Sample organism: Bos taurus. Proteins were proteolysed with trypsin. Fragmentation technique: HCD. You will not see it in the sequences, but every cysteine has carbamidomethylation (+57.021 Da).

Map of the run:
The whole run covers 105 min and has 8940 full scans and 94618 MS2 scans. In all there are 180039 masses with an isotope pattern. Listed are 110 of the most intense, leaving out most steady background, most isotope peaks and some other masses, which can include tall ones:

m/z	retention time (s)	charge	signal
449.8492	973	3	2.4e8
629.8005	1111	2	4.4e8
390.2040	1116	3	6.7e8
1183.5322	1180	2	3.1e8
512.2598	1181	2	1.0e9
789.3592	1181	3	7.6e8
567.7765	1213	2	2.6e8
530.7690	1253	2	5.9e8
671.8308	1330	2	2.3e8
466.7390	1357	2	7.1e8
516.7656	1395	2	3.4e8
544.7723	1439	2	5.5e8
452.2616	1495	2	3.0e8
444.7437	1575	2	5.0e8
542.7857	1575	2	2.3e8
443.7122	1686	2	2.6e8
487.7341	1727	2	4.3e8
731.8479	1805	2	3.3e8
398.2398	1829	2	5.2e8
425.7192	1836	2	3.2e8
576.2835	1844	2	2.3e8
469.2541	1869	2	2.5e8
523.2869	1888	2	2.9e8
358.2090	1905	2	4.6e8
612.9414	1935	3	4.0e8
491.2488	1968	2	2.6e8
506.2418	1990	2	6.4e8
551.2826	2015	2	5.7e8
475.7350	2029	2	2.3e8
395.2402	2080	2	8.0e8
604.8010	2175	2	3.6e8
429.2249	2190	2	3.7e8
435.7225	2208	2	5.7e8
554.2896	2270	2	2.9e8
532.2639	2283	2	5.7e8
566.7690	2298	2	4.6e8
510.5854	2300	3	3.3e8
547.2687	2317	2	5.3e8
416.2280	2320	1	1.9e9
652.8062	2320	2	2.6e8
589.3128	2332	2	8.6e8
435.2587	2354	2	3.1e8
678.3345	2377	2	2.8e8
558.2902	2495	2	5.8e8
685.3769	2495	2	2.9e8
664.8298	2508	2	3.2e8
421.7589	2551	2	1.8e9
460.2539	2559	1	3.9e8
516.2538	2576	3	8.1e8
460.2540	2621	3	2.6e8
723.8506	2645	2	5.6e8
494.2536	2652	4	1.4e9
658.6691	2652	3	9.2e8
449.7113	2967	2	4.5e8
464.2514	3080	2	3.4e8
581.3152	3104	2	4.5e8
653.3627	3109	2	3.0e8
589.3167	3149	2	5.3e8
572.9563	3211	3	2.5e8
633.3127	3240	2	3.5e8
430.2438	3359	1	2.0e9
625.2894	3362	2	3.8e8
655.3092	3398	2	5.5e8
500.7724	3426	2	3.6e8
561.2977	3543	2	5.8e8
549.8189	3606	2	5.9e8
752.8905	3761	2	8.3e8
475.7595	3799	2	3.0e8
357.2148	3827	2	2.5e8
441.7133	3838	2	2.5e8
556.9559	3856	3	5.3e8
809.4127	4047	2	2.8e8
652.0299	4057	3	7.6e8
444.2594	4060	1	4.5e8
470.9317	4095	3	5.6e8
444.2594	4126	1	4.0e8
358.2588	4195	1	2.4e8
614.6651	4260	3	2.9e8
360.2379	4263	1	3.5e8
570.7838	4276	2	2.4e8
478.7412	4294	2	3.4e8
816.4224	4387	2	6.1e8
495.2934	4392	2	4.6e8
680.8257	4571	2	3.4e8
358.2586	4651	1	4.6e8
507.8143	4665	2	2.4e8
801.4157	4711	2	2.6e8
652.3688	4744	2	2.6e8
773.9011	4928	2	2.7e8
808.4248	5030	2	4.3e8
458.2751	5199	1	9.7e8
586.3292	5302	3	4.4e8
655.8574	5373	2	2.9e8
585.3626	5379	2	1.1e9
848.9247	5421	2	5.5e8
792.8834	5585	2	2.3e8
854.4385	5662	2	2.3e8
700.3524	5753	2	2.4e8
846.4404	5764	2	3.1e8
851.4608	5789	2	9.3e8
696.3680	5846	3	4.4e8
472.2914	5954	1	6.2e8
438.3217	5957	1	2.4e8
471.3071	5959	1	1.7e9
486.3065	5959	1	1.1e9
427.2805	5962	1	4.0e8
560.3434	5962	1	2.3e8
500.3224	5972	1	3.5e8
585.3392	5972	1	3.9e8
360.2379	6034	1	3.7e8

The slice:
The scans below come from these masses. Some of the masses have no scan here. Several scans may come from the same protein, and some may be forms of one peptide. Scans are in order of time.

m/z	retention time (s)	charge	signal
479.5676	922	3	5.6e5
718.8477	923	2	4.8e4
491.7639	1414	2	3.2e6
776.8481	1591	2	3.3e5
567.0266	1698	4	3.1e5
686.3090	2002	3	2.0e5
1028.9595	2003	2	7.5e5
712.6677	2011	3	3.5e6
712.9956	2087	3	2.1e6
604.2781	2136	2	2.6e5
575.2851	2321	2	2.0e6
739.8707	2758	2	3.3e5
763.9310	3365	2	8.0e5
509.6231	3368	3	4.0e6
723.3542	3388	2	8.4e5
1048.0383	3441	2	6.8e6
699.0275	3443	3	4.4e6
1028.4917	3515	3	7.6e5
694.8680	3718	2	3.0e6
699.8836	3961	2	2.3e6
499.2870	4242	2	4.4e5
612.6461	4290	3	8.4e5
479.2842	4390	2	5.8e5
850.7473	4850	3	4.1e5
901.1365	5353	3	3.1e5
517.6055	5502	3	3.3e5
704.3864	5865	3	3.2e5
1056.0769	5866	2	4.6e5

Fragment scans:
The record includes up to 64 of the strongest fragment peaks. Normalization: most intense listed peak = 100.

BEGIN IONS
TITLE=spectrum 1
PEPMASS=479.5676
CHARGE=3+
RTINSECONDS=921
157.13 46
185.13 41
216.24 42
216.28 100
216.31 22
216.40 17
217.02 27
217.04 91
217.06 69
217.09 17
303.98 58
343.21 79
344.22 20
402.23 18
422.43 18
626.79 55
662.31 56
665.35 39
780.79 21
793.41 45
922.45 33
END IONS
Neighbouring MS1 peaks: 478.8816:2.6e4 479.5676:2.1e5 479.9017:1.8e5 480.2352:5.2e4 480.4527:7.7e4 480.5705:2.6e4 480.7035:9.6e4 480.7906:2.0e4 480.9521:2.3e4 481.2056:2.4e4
Leading candidate: IAGGSEEGAGQHPAR
Match confidence: good
Other contenders: n/a
Peak assignments: 157.13 is a2, 185.13 is b2, 343.21 is y3, 626.79 is y13 2+, 662.31 is y14 2+, 665.35 is y6, 793.41 is y8, 922.45 is y9

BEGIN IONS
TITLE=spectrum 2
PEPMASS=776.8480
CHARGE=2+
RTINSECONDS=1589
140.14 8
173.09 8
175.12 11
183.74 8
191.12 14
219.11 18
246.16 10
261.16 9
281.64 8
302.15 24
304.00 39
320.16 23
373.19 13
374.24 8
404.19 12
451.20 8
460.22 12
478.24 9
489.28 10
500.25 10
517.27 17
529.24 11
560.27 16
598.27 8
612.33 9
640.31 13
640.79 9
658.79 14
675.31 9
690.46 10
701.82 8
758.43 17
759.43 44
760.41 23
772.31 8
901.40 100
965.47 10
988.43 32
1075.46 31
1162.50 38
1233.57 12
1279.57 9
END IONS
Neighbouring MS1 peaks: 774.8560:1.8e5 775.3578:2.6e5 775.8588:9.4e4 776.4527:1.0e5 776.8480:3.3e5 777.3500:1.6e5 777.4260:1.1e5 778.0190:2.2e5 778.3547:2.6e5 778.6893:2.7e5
Leading candidate: AFTASSSPEDGQEAR
Match confidence: firm
Other contenders: n/a
Peak assignments: 173.09 is internal-TA, 175.12 is y1, 191.12 is a2, 219.11 is b2, 246.16 is y2, 302.15 is b3-H2O, 320.16 is b3, 373.19 is b4-H2O, 451.20 is y8 2+, 460.22 is b5-H2O, 478.24 is b5, 560.27 is y5, 658.79 is y13-H2O 2+, 675.31 is y6, 901.40 is y8, 988.43 is y9, 1075.46 is y10, 1162.50 is y11

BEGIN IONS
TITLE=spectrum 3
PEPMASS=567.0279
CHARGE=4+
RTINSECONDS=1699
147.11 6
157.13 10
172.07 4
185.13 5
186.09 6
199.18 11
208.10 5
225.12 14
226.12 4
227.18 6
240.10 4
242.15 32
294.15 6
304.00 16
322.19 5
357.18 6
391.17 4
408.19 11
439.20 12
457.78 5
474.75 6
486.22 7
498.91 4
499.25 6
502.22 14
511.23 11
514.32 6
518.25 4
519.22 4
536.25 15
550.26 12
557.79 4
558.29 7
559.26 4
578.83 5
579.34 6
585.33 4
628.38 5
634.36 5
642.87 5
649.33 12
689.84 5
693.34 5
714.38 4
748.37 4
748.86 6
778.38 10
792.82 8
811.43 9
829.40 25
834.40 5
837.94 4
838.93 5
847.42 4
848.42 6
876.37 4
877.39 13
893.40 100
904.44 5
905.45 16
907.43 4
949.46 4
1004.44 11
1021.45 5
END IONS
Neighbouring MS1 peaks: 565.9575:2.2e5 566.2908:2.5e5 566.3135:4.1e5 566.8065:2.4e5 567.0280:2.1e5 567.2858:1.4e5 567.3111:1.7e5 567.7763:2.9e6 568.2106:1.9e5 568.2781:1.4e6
Leading candidate: ANSSTEETCQELASKPEVRK via the M+1 peak
Match confidence: good
Other contenders: n/a
Peak assignments: 147.11 is y1, 186.09 is b2, 457.78 is y8 2+, 514.32 is y9 2+, 578.83 is y10 2+, 579.34 is y10 2+ 13C, 628.38 is y5, 634.36 is y11-NH3 2+, 642.87 is y11 2+, 714.38 is y12-NH3 2+, 829.40 is y14-NH3 2+, 837.94 is y14 2+

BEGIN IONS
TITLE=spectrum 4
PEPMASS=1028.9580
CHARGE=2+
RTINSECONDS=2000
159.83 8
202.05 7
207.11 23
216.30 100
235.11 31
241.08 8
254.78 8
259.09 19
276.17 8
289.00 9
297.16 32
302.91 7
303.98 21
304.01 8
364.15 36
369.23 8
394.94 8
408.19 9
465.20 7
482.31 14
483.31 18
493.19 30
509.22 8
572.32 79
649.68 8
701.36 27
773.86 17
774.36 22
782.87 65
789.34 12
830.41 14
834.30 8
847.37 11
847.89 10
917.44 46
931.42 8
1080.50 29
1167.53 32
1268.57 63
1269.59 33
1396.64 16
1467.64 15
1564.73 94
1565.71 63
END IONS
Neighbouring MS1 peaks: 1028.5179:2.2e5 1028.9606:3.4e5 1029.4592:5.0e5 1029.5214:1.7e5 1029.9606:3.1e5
Leading candidate: YAEEPAQTSYSEEPAQTR
Match confidence: firm
Other contenders: n/a
Peak assignments: 207.11 is a2, 235.11 is b2, 241.08 is internal-EE-H2O, 259.09 is internal-EE, 276.17 is y2, 297.16 is internal-PAQ, 364.15 is b3, 493.19 is b4, 572.32 is y5, 701.36 is y6, 773.86 is y14-H2O 2+, 774.36 is y14-NH3 2+, 782.87 is y14 2+, 789.34 is b7, 830.41 is y7, 847.37 is y15 2+, 917.44 is y8, 1080.50 is y9, 1167.53 is y10, 1268.57 is y11, 1396.64 is y12, 1564.73 is y14

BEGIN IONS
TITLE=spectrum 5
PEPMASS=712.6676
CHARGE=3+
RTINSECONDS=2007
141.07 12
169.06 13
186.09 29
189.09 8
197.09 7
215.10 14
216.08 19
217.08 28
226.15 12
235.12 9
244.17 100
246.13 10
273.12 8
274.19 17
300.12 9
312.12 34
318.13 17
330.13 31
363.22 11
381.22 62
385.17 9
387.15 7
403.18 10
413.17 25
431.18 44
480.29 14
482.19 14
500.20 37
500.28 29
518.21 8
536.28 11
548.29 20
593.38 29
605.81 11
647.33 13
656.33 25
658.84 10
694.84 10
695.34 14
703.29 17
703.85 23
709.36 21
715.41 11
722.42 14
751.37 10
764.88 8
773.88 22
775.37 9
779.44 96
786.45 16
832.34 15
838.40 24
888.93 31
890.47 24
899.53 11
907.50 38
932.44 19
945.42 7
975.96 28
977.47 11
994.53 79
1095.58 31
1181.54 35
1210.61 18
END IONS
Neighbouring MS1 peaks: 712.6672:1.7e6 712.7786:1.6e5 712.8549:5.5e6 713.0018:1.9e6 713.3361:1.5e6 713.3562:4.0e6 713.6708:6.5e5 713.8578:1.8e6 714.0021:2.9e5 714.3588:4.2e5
Leading candidate: ANSSTEETCQELASKPEVR
Match confidence: firm
Other contenders: n/a
Peak assignments: 169.06 is b2-NH3, 186.09 is b2, 273.12 is b3, 274.19 is y2, 300.12 is internal-STE-H2O, 318.13 is internal-STE, 500.28 is y4, 658.84 is y11 2+, 709.36 is y12 2+, 715.41 is y6, 764.88 is y13-H2O 2+, 773.88 is y13 2+, 786.45 is y7, 838.40 is y14 2+, 888.93 is y15 2+, 899.53 is y8, 932.44 is y16 2+, 975.96 is y17 2+

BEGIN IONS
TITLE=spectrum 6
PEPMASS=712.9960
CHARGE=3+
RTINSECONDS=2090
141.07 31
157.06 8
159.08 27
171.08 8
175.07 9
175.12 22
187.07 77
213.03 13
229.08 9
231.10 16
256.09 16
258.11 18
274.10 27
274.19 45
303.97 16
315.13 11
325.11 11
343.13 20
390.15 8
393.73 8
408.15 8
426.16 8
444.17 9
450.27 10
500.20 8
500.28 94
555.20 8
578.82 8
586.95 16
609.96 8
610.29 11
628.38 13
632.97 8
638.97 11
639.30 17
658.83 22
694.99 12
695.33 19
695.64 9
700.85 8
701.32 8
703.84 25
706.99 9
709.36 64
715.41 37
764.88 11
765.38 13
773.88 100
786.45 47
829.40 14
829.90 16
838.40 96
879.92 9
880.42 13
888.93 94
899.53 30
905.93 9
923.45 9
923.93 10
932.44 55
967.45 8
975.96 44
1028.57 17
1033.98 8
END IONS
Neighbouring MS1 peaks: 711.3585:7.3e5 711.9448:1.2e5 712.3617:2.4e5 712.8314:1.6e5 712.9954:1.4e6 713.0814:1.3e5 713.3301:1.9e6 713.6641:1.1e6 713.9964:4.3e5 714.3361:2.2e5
Compared with scan 5, the neutral mass is about 0.99 Da heavier. Shared peaks include scan 5's y8, y11 2+, y12 2+, y13 2+, y14 2+, y15 2+, y16 2+ and y17 2+. Shifted by that mass: scan 5's b2 to 187.07, b3 to 274.10.
Leading candidate: AN(deam)SSTEETCQELASKPEVR
Match confidence: good
Other contenders: n/a
Peak assignments: 157.06 is internal-SS-H2O, 159.08 is a2, 175.07 is internal-SS, 175.12 is y1, 187.07 is b2, 231.10 is internal-TE, 256.09 is b3-H2O, 258.11 is internal-QE, 274.10 is b3, 274.19 is y2, 343.13 is b4-H2O, 390.15 is internal-TCQ, 393.73 is y7 2+, 444.17 is b5-H2O, 450.27 is y8 2+, 500.28 is y4, 578.82 is y10 2+, 628.38 is y5, 658.83 is y11 2+, 706.99 is prec-H2O 3+, 709.36 is y12 2+, 715.41 is y6, 764.88 is y13-H2O 2+, 765.38 is y13-H2O 2+ 13C, 773.88 is y13 2+, 786.45 is y7, 829.40 is y14-H2O 2+, 829.90 is y14-H2O 2+ 13C, 838.40 is y14 2+, 879.92 is y15-H2O 2+, 880.42 is y15-NH3 2+, 888.93 is y15 2+, 899.53 is y8, 923.93 is y16-NH3 2+, 932.44 is y16 2+, 967.45 is y17-NH3 2+, 975.96 is y17 2+, 1028.57 is y9

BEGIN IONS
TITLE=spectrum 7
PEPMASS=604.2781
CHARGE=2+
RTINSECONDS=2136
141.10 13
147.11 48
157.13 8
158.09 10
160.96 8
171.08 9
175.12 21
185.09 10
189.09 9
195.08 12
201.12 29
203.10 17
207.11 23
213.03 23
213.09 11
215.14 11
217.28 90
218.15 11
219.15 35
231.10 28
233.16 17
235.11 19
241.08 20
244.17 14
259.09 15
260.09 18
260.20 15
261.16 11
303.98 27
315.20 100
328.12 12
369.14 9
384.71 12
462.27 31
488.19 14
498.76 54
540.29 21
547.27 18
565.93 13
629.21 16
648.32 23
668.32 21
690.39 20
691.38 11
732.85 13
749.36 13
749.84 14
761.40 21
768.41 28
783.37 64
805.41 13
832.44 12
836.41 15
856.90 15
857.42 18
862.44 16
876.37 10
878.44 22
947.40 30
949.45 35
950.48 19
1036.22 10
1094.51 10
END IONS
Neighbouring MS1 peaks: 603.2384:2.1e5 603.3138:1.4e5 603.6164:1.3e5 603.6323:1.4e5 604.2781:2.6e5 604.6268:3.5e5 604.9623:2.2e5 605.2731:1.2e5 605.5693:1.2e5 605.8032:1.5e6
Leading candidate: EESGDEVFPAK
Match confidence: firm
Other contenders: n/a
Peak assignments: 147.11 is y1, 201.12 is y2-NH3, 218.15 is y2, 231.10 is a2, 241.08 is b2-H2O, 259.09 is b2, 260.09 is internal-SGD, 315.20 is y3, 328.12 is b3-H2O, 462.27 is y4, 629.21 is b6-H2O, 690.39 is y6, 805.41 is y7, 862.44 is y8, 949.45 is y9

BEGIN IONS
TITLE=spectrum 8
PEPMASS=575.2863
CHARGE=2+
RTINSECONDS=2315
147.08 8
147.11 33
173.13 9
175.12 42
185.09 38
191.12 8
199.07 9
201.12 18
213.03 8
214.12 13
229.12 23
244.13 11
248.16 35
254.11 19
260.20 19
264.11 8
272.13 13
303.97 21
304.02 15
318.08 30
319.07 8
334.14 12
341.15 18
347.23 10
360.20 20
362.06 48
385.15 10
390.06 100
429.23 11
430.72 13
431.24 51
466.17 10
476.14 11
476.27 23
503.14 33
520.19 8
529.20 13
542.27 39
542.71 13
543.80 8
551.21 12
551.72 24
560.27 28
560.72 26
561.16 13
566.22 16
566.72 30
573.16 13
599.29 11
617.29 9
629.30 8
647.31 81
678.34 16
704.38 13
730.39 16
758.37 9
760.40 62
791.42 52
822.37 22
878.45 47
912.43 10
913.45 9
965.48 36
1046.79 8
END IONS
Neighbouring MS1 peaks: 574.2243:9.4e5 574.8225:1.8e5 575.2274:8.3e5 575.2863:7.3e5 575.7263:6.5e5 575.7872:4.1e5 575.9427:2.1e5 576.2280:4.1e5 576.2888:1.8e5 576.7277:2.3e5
Leading candidate: (ac)-AASSSEVSEIK
Match confidence: firm
Other contenders: n/a
Peak assignments: 147.11 is y1, 185.09 is b2, 244.13 is a3, 254.11 is b3-H2O, 260.20 is y2, 272.13 is b3, 341.15 is b4-H2O, 429.23 is internal-VSEI, 430.72 is y8-H2O 2+, 476.27 is y4, 704.38 is y6, 791.42 is y7, 878.45 is y8, 965.48 is y9

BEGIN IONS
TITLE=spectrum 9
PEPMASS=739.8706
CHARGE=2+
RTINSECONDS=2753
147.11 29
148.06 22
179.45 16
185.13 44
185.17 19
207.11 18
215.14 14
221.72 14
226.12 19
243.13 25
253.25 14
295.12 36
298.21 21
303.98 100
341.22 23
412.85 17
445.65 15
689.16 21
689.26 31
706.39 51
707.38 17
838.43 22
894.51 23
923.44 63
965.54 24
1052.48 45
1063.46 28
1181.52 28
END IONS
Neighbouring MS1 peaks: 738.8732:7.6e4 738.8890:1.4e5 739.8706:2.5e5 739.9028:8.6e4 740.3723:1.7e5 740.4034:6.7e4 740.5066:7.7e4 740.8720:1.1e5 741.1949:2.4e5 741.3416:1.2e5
Leading candidate: LALEEGCGPGPGPPK
Match confidence: firm
Other contenders: n/a
Peak assignments: 147.11 is y1, 185.13 is b2, 298.21 is b3, 341.22 is y3, 706.39 is y8, 923.44 is y10, 1052.48 is y11, 1181.52 is y12

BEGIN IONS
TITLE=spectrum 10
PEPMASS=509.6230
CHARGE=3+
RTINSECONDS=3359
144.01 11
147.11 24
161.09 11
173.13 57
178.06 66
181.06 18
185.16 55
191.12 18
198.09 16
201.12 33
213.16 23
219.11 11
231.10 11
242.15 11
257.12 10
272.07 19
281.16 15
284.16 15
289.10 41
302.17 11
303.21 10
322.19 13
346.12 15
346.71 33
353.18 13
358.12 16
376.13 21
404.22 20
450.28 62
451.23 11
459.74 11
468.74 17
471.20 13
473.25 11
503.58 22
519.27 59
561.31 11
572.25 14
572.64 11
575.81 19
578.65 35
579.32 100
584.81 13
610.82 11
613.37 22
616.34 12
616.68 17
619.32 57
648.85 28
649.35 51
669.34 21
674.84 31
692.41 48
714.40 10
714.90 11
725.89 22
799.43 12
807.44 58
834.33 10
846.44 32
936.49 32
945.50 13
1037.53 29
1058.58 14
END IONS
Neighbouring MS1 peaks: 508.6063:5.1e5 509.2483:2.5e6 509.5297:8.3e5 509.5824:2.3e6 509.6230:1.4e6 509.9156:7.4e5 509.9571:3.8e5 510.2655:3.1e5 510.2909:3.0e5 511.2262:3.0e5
Leading candidate: VLQQLVEEDRLGK
Match confidence: firm
Other contenders: n/a
Peak assignments: 147.11 is y1, 185.16 is a2, 213.16 is b2, 473.25 is y8 2+, 648.85 is y11-H2O 2+, 649.35 is y11-NH3 2+, 714.40 is y12 2+, 714.90 is y12 2+ 13C, 846.44 is y7, 945.50 is y8, 1058.58 is y9
Probably co-isolated: CQSLTEDLEFRK [z=3] - 289.10 is b2, 303.21 is y2, 376.13 is b3, 450.28 is y3, 579.32 is y4, 692.41 is y5, 807.44 is y6, 834.33 is b7, 1037.53 is y8

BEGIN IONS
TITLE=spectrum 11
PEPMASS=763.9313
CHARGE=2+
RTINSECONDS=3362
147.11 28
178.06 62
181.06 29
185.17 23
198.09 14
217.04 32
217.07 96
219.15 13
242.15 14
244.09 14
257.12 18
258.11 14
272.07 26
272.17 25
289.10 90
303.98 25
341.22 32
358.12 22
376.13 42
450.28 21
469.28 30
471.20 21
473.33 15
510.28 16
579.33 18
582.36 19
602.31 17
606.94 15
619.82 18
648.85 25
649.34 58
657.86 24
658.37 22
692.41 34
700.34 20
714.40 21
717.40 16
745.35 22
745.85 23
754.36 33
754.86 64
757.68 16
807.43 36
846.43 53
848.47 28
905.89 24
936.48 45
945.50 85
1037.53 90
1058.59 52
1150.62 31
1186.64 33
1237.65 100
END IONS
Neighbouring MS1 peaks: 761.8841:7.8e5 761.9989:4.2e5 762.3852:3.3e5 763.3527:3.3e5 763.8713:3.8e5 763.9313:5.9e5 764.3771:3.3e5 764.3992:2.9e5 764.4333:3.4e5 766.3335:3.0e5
The same neutral mass as scan 10, in a different charge state and at about the same time. Shared peaks include that scan's y1, y7, y8, y9 and y12 2+.
Leading candidate: VLQQLVEEDRLGK
Match confidence: firm
Other contenders: n/a
Peak assignments: 147.11 is y1, 185.17 is a2, 341.22 is b3, 469.28 is b4, 473.33 is y4, 582.36 is b5, 648.85 is y11-H2O 2+, 649.34 is y11-NH3 2+, 657.86 is y11 2+, 714.40 is y12 2+, 717.40 is y6, 846.43 is y7, 945.50 is y8, 1037.53 is b9-NH3, 1058.59 is y9, 1186.64 is y10

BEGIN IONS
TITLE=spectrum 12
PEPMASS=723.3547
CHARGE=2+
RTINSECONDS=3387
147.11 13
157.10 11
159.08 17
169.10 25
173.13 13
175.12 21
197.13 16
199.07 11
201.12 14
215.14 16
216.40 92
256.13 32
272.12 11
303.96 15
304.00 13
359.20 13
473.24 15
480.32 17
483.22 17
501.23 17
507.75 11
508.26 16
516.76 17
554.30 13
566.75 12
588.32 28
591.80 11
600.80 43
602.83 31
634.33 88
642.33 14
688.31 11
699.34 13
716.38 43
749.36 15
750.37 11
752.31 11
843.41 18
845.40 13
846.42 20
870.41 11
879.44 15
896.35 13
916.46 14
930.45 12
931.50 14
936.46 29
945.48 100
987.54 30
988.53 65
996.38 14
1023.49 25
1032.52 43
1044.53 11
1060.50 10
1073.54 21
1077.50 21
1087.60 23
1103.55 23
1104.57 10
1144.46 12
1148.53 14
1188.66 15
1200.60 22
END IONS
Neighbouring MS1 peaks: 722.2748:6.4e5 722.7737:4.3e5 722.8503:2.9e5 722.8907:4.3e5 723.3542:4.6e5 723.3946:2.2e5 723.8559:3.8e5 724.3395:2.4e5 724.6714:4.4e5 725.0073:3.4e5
Leading candidate: SGTPASPVDPFQSR
Match confidence: firm
Other contenders: n/a
Peak assignments: 175.12 is y1, 256.13 is internal-GTP, 473.24 is a6, 483.22 is b6-H2O, 501.23 is b6, 507.75 is y9-H2O 2+, 516.76 is y9 2+, 591.80 is y11-H2O 2+, 600.80 is y11 2+, 634.33 is y5, 642.33 is y12-H2O 2+, 749.36 is y6, 945.48 is y8, 1032.52 is y9, 1103.55 is y10, 1200.60 is y11

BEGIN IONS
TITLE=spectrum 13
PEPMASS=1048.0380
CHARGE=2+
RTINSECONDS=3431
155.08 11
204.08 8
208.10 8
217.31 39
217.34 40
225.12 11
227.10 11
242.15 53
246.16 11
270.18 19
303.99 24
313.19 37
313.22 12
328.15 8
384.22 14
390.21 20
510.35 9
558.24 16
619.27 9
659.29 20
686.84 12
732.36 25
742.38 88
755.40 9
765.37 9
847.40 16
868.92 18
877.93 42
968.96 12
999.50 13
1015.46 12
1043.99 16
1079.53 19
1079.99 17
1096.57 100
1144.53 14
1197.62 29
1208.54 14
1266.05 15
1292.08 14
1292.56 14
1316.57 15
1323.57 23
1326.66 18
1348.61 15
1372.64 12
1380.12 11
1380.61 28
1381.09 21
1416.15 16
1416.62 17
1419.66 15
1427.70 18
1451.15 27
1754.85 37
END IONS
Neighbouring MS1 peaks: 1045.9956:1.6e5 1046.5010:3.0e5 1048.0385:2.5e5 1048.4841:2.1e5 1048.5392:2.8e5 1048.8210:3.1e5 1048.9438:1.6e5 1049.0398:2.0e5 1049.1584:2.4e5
Leading candidate: VGLAPETTETPTGVPEAAQAR
Match confidence: good
Other contenders: n/a
Peak assignments: 246.16 is y2, 270.18 is b3, 328.15 is internal-PET, 558.24 is internal-PETTE, 659.29 is internal-PETTET, 742.38 is y7, 868.92 is y17-H2O 2+, 877.93 is y17 2+, 999.50 is b10, 1079.53 is y11-NH3, 1326.66 is y13, 1427.70 is y14, 1754.85 is y17
Probably co-isolated: LQAALDDEEAGGRPAM(ox)EPGNGSLDLGGDSAGR [z=3] - 242.15 is b2, 313.19 is b3, 384.22 is b4, 390.21 is y4, 732.36 is y8, 1372.64 is y15

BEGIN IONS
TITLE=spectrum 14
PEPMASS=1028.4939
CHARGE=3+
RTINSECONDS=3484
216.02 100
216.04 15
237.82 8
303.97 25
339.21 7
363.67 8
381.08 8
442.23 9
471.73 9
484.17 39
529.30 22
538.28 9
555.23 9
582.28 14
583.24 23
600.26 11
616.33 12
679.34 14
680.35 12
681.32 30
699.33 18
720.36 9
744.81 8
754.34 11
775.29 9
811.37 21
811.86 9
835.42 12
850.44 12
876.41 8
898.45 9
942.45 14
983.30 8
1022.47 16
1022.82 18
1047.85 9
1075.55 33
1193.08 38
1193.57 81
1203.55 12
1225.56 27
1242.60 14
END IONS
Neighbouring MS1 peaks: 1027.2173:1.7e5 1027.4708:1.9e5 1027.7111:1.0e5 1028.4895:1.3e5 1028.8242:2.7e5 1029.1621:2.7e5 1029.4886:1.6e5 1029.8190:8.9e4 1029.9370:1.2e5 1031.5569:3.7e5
Leading candidate: QEN(deam)GAVVPLQAGDGDGEEGLAPQPHSPPSTK
Match confidence: tentative
Other contenders: n/a
Peak assignments: 484.17 is b5-NH3, 529.30 is y5, 538.28 is y10 2+, 583.24 is b6-NH3, 600.26 is b6, 616.33 is y6, 681.32 is b7-H2O, 699.33 is b7, 850.44 is y8, 1022.47 is prec-H2O 3+, 1022.82 is prec-NH3 3+, 1075.55 is y10, 1193.08 is y24 2+, 1193.57 is y24 2+ 13C, 1225.56 is b25-H2O 2+, 1242.60 is y25 2+

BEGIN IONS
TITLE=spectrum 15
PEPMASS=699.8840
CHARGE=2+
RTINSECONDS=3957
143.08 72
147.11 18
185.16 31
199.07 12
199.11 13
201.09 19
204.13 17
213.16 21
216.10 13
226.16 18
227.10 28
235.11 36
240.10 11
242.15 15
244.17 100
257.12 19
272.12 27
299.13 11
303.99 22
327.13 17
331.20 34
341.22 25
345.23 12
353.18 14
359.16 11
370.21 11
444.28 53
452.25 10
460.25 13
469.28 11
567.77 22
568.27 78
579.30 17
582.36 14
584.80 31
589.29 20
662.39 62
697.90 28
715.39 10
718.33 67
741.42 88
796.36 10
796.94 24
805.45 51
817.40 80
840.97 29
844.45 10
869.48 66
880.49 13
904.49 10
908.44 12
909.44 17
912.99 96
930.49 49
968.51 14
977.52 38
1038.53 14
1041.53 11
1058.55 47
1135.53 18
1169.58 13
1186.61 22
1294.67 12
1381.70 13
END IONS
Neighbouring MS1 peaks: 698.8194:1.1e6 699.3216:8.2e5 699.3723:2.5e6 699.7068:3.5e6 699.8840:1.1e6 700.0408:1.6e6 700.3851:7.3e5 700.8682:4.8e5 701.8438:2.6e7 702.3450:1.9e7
Relative to scan 10, this peptide measures about 128.09 Da lighter. Recurring here: that scan's b2. Moved by the same mass: that scan's y7 to 718.33 (y6 here), y8 to 817.40 (y7 here), y9 to 930.49 (y8 here).
Leading candidate: VLQQLVEEDRLG
Match confidence: firm
Other contenders: n/a
Peak assignments: 185.16 is a2, 213.16 is b2, 341.22 is b3, 345.23 is y3, 370.21 is internal-LQQ, 452.25 is b4-NH3, 460.25 is y4, 469.28 is b4, 582.36 is b5, 584.80 is y10-H2O 2+, 589.29 is y5, 718.33 is y6, 817.40 is y7, 930.49 is y8, 1041.53 is y9-NH3, 1058.55 is y9, 1169.58 is y10-NH3, 1186.61 is y10

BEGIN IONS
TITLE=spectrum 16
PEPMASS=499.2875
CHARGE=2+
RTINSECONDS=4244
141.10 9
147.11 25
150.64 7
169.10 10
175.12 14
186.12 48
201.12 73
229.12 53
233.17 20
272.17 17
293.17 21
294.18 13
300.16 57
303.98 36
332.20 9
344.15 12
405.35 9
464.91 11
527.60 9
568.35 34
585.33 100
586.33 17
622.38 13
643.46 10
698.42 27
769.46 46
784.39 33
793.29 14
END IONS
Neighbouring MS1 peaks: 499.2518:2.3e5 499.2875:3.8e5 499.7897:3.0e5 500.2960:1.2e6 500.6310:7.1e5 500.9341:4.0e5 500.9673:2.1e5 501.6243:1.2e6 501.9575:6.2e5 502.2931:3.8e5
Leading candidate: DLALPLAER
Match confidence: good
Other contenders: n/a
Peak assignments: 175.12 is y1, 201.12 is a2, 229.12 is b2, 293.17 is y5 2+, 300.16 is b3, 585.33 is y5, 698.42 is y6, 769.46 is y7

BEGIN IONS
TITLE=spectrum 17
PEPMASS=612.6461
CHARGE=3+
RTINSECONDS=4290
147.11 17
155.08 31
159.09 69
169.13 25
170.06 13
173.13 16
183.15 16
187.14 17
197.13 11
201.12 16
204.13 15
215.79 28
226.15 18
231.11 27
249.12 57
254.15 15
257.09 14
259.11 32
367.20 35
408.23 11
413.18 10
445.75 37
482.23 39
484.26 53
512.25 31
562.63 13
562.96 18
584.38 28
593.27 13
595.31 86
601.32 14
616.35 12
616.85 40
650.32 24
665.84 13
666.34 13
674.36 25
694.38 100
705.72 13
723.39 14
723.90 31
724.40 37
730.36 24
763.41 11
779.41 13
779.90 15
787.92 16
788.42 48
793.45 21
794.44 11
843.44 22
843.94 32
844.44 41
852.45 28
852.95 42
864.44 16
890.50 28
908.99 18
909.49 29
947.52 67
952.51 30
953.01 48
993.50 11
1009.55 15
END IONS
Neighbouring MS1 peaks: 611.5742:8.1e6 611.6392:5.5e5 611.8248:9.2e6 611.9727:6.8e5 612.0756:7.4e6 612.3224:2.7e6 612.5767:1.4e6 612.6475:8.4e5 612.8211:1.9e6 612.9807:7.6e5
Leading candidate: TIRPM(ox)DIETIEGSVMK
Match confidence: good
Other contenders: n/a
Peak assignments: 147.11 is y1, 187.14 is a2, 197.13 is b2-H2O, 650.32 is y6, 730.36 is b6, 763.41 is y7, 779.90 is b14 2+, 843.44 is b7, 864.44 is y8, 993.50 is y9

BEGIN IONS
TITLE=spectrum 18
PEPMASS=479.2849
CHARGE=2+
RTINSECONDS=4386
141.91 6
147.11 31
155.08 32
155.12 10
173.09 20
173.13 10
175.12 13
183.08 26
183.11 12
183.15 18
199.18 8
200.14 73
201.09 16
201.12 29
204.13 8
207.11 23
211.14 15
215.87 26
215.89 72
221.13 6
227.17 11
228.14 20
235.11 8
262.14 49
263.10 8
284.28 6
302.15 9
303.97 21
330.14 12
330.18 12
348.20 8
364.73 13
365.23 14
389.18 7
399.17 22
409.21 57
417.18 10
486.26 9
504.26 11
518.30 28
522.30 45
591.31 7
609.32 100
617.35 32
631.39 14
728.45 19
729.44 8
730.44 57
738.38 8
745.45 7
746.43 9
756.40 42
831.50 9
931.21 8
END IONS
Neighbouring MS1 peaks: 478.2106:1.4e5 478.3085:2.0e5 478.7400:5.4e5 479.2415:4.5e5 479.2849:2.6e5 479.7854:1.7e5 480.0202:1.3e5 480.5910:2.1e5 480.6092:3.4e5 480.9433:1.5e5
Leading candidate: VQLLIEDK
Match confidence: good
Other contenders: n/a
Peak assignments: 147.11 is y1, 200.14 is a2, 228.14 is b2, 262.14 is y2, 486.26 is y4-H2O, 504.26 is y4, 617.35 is y5, 730.44 is y6

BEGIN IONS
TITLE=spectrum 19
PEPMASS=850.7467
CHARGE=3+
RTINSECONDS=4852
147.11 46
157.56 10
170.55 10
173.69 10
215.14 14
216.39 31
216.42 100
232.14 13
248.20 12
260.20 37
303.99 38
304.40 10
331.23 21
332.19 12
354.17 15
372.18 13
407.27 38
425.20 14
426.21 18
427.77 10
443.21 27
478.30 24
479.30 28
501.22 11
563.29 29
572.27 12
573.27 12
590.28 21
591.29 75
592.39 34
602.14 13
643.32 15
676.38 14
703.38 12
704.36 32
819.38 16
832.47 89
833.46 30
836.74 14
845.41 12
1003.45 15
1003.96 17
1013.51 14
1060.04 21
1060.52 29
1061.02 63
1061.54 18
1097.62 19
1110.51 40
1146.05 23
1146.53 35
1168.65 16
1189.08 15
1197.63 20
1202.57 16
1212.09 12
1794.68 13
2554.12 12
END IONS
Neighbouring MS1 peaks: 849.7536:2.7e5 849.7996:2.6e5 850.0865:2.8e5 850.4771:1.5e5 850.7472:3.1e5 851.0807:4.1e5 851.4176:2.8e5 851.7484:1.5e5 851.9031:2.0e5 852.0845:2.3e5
Leading candidate: none found

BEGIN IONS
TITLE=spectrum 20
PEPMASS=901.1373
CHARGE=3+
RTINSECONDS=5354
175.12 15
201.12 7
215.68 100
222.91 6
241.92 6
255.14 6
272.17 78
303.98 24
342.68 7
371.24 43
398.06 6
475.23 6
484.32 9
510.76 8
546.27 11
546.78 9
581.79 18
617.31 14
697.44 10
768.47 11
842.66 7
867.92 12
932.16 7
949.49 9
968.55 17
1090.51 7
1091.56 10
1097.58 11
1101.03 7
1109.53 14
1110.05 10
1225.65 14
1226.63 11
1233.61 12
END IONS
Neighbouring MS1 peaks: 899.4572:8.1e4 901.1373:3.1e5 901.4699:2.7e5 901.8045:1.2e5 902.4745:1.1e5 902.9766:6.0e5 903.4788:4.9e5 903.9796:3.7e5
Leading candidate: LHLQEEGAAAAAAATAQEAEANVLVPR
Match confidence: firm
Other contenders: n/a
Peak assignments: 175.12 is y1, 255.14 is y2-NH3, 272.17 is y2, 371.24 is y3, 475.23 is b9 2+, 484.32 is y4, 510.76 is b10 2+, 546.27 is b11 2+, 581.79 is b12 2+, 617.31 is b13 2+, 697.44 is y6, 768.47 is y7, 949.49 is b9, 968.55 is y9, 1091.56 is b11, 1097.58 is y10, 1101.03 is b23-NH3 2+, 1109.53 is b23 2+, 1225.65 is y11, 1233.61 is b13

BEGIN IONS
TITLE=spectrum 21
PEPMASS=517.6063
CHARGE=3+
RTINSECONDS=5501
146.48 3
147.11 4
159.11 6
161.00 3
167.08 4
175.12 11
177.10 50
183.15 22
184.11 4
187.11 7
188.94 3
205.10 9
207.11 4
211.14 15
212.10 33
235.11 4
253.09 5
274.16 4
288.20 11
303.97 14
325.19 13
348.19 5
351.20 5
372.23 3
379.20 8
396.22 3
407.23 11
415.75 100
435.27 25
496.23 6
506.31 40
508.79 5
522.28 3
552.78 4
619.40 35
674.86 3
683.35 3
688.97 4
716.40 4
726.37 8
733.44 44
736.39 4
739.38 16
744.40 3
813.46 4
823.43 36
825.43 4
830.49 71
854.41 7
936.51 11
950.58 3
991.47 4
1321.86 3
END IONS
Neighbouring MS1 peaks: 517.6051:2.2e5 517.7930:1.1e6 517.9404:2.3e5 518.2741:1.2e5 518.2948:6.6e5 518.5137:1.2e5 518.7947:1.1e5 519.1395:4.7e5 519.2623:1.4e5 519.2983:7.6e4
Leading candidate: VSFLLHDPSNFFK
Match confidence: good
Other contenders: n/a
Peak assignments: 147.11 is y1, 159.11 is a2, 187.11 is b2, 496.23 is y8 2+, 552.78 is y9 2+, 726.37 is y12 2+, 739.38 is y6, 854.41 is y7, 991.47 is y8
Probably co-isolated: GFPNLAFIR [z=2] - 175.12 is y1, 205.10 is b2, 288.20 is y2, 435.27 is y3, 506.31 is y4, 619.40 is y5, 733.44 is y6, 830.49 is y7

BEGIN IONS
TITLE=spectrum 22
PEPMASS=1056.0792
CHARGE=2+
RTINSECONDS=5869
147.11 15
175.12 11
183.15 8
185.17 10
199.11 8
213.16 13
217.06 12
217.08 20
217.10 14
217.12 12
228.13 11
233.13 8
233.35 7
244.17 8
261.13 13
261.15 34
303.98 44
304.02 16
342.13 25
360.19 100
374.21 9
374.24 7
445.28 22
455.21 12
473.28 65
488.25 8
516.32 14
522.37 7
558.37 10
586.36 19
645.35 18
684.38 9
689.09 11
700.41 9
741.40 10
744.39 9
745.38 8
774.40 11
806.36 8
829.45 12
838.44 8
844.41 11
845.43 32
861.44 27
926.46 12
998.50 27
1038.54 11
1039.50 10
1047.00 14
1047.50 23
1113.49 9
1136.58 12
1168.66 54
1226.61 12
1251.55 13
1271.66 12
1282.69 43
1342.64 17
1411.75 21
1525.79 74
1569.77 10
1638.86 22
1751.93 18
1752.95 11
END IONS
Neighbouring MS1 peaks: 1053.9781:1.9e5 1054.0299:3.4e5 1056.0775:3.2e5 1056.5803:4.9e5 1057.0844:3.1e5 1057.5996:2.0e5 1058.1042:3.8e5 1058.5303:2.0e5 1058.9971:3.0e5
Leading candidate: IVM(ox)LINENPLLAEEAALNK
Match confidence: firm
Other contenders: n/a
Peak assignments: 147.11 is y1, 185.17 is a2, 213.16 is b2, 228.13 is internal-IN, 233.13 is internal-M(ox)L-CO, 261.13 is internal-M(ox)L, 261.15 is y2, 360.19 is b3, 374.21 is internal-M(ox)LI, 374.24 is y3, 445.28 is y4, 473.28 is b4, 516.32 is y5, 558.37 is a5, 586.36 is b5, 645.35 is y6, 700.41 is b6, 774.40 is y7, 829.45 is b7, 845.43 is y8, 926.46 is b8-NH3, 1168.66 is y11, 1282.69 is y12, 1411.75 is y13, 1525.79 is y14, 1638.86 is y15, 1751.93 is y16

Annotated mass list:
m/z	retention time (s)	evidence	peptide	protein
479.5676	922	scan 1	IAGGSEEGAGQHPAR	RCSD1
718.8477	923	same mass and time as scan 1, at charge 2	IAGGSEEGAGQHPAR	RCSD1
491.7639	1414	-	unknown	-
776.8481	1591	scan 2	AFTASSSPEDGQEAR	PEG3
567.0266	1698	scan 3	ANSSTEETCQELASKPEVRK via the M+1 peak	PRRT2
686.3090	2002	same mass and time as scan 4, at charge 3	YAEEPAQTSYSEEPAQTR	PEG3
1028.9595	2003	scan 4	YAEEPAQTSYSEEPAQTR	PEG3
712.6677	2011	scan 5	ANSSTEETCQELASKPEVR	PRRT2
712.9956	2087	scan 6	AN(deam)SSTEETCQELASKPEVR	PRRT2
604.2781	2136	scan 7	EESGDEVFPAK	RCSD1
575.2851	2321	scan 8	(ac)-AASSSEVSEIK	PRRT2
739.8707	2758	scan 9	LALEEGCGPGPGPPK	TRIM47
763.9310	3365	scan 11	VLQQLVEEDRLGK	PRRT2
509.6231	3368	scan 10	VLQQLVEEDRLGK	PRRT2
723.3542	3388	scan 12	SGTPASPVDPFQSR	TRIM47
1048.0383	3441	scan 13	VGLAPETTETPTGVPEAAQAR	PRRT2
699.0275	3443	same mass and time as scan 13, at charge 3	VGLAPETTETPTGVPEAAQAR	PRRT2
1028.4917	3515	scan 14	QEN(deam)GAVVPLQAGDGDGEEGLAPQPHSPPSTK (uncertain)	PRRT2, if the peptide is right
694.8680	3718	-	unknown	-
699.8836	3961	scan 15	VLQQLVEEDRLG	PRRT2
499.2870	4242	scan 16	DLALPLAER	PEG3
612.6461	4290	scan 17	TIRPM(ox)DIETIEGSVMK	PDHB
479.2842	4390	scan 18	VQLLIEDK	DSCAML1
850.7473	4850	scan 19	unknown	-
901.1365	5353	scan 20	LHLQEEGAAAAAAATAQEAEANVLVPR	PEG3
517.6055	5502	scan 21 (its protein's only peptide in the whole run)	VSFLLHDPSNFFK	TMEM130 (rests on one peptide)
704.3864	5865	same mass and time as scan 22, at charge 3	IVM(ox)LINENPLLAEEAALNK	ANKMY2
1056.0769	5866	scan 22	IVM(ox)LINENPLLAEEAALNK	ANKMY2

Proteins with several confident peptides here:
- Scans 1 and 7: 2 peptides of CapZ-interacting protein (RCSD1, Q3ZBT0). These scans cover residues 200-210 and 245-259 of its 381 residues.
- Scans 2, 4, 16 and 20: 4 peptides of Paternally-expressed gene 3 protein (PEG3, Q6H236). These scans cover residues 192-200, 732-746, 1591-1608 and 2169-2195 of its 2387 residues.
- Scans 3, 5, 6, 8, 10, 11, 13 and 15: 6 peptides of PAXIP1 associated glutamate rich protein 1 (PRRT2, A0AAA9TQS6). These scans cover residues 77-87, 140-160, 172-191 and 299-311 of its 474 residues. Scan 14 may belong here too.
- Scans 9 and 12: 2 peptides of E3 ubiquitin-protein ligase TRIM47 (TRIM47, A0A3Q1MC04). These scans cover residues 377-391 and 618-631 of its 673 residues.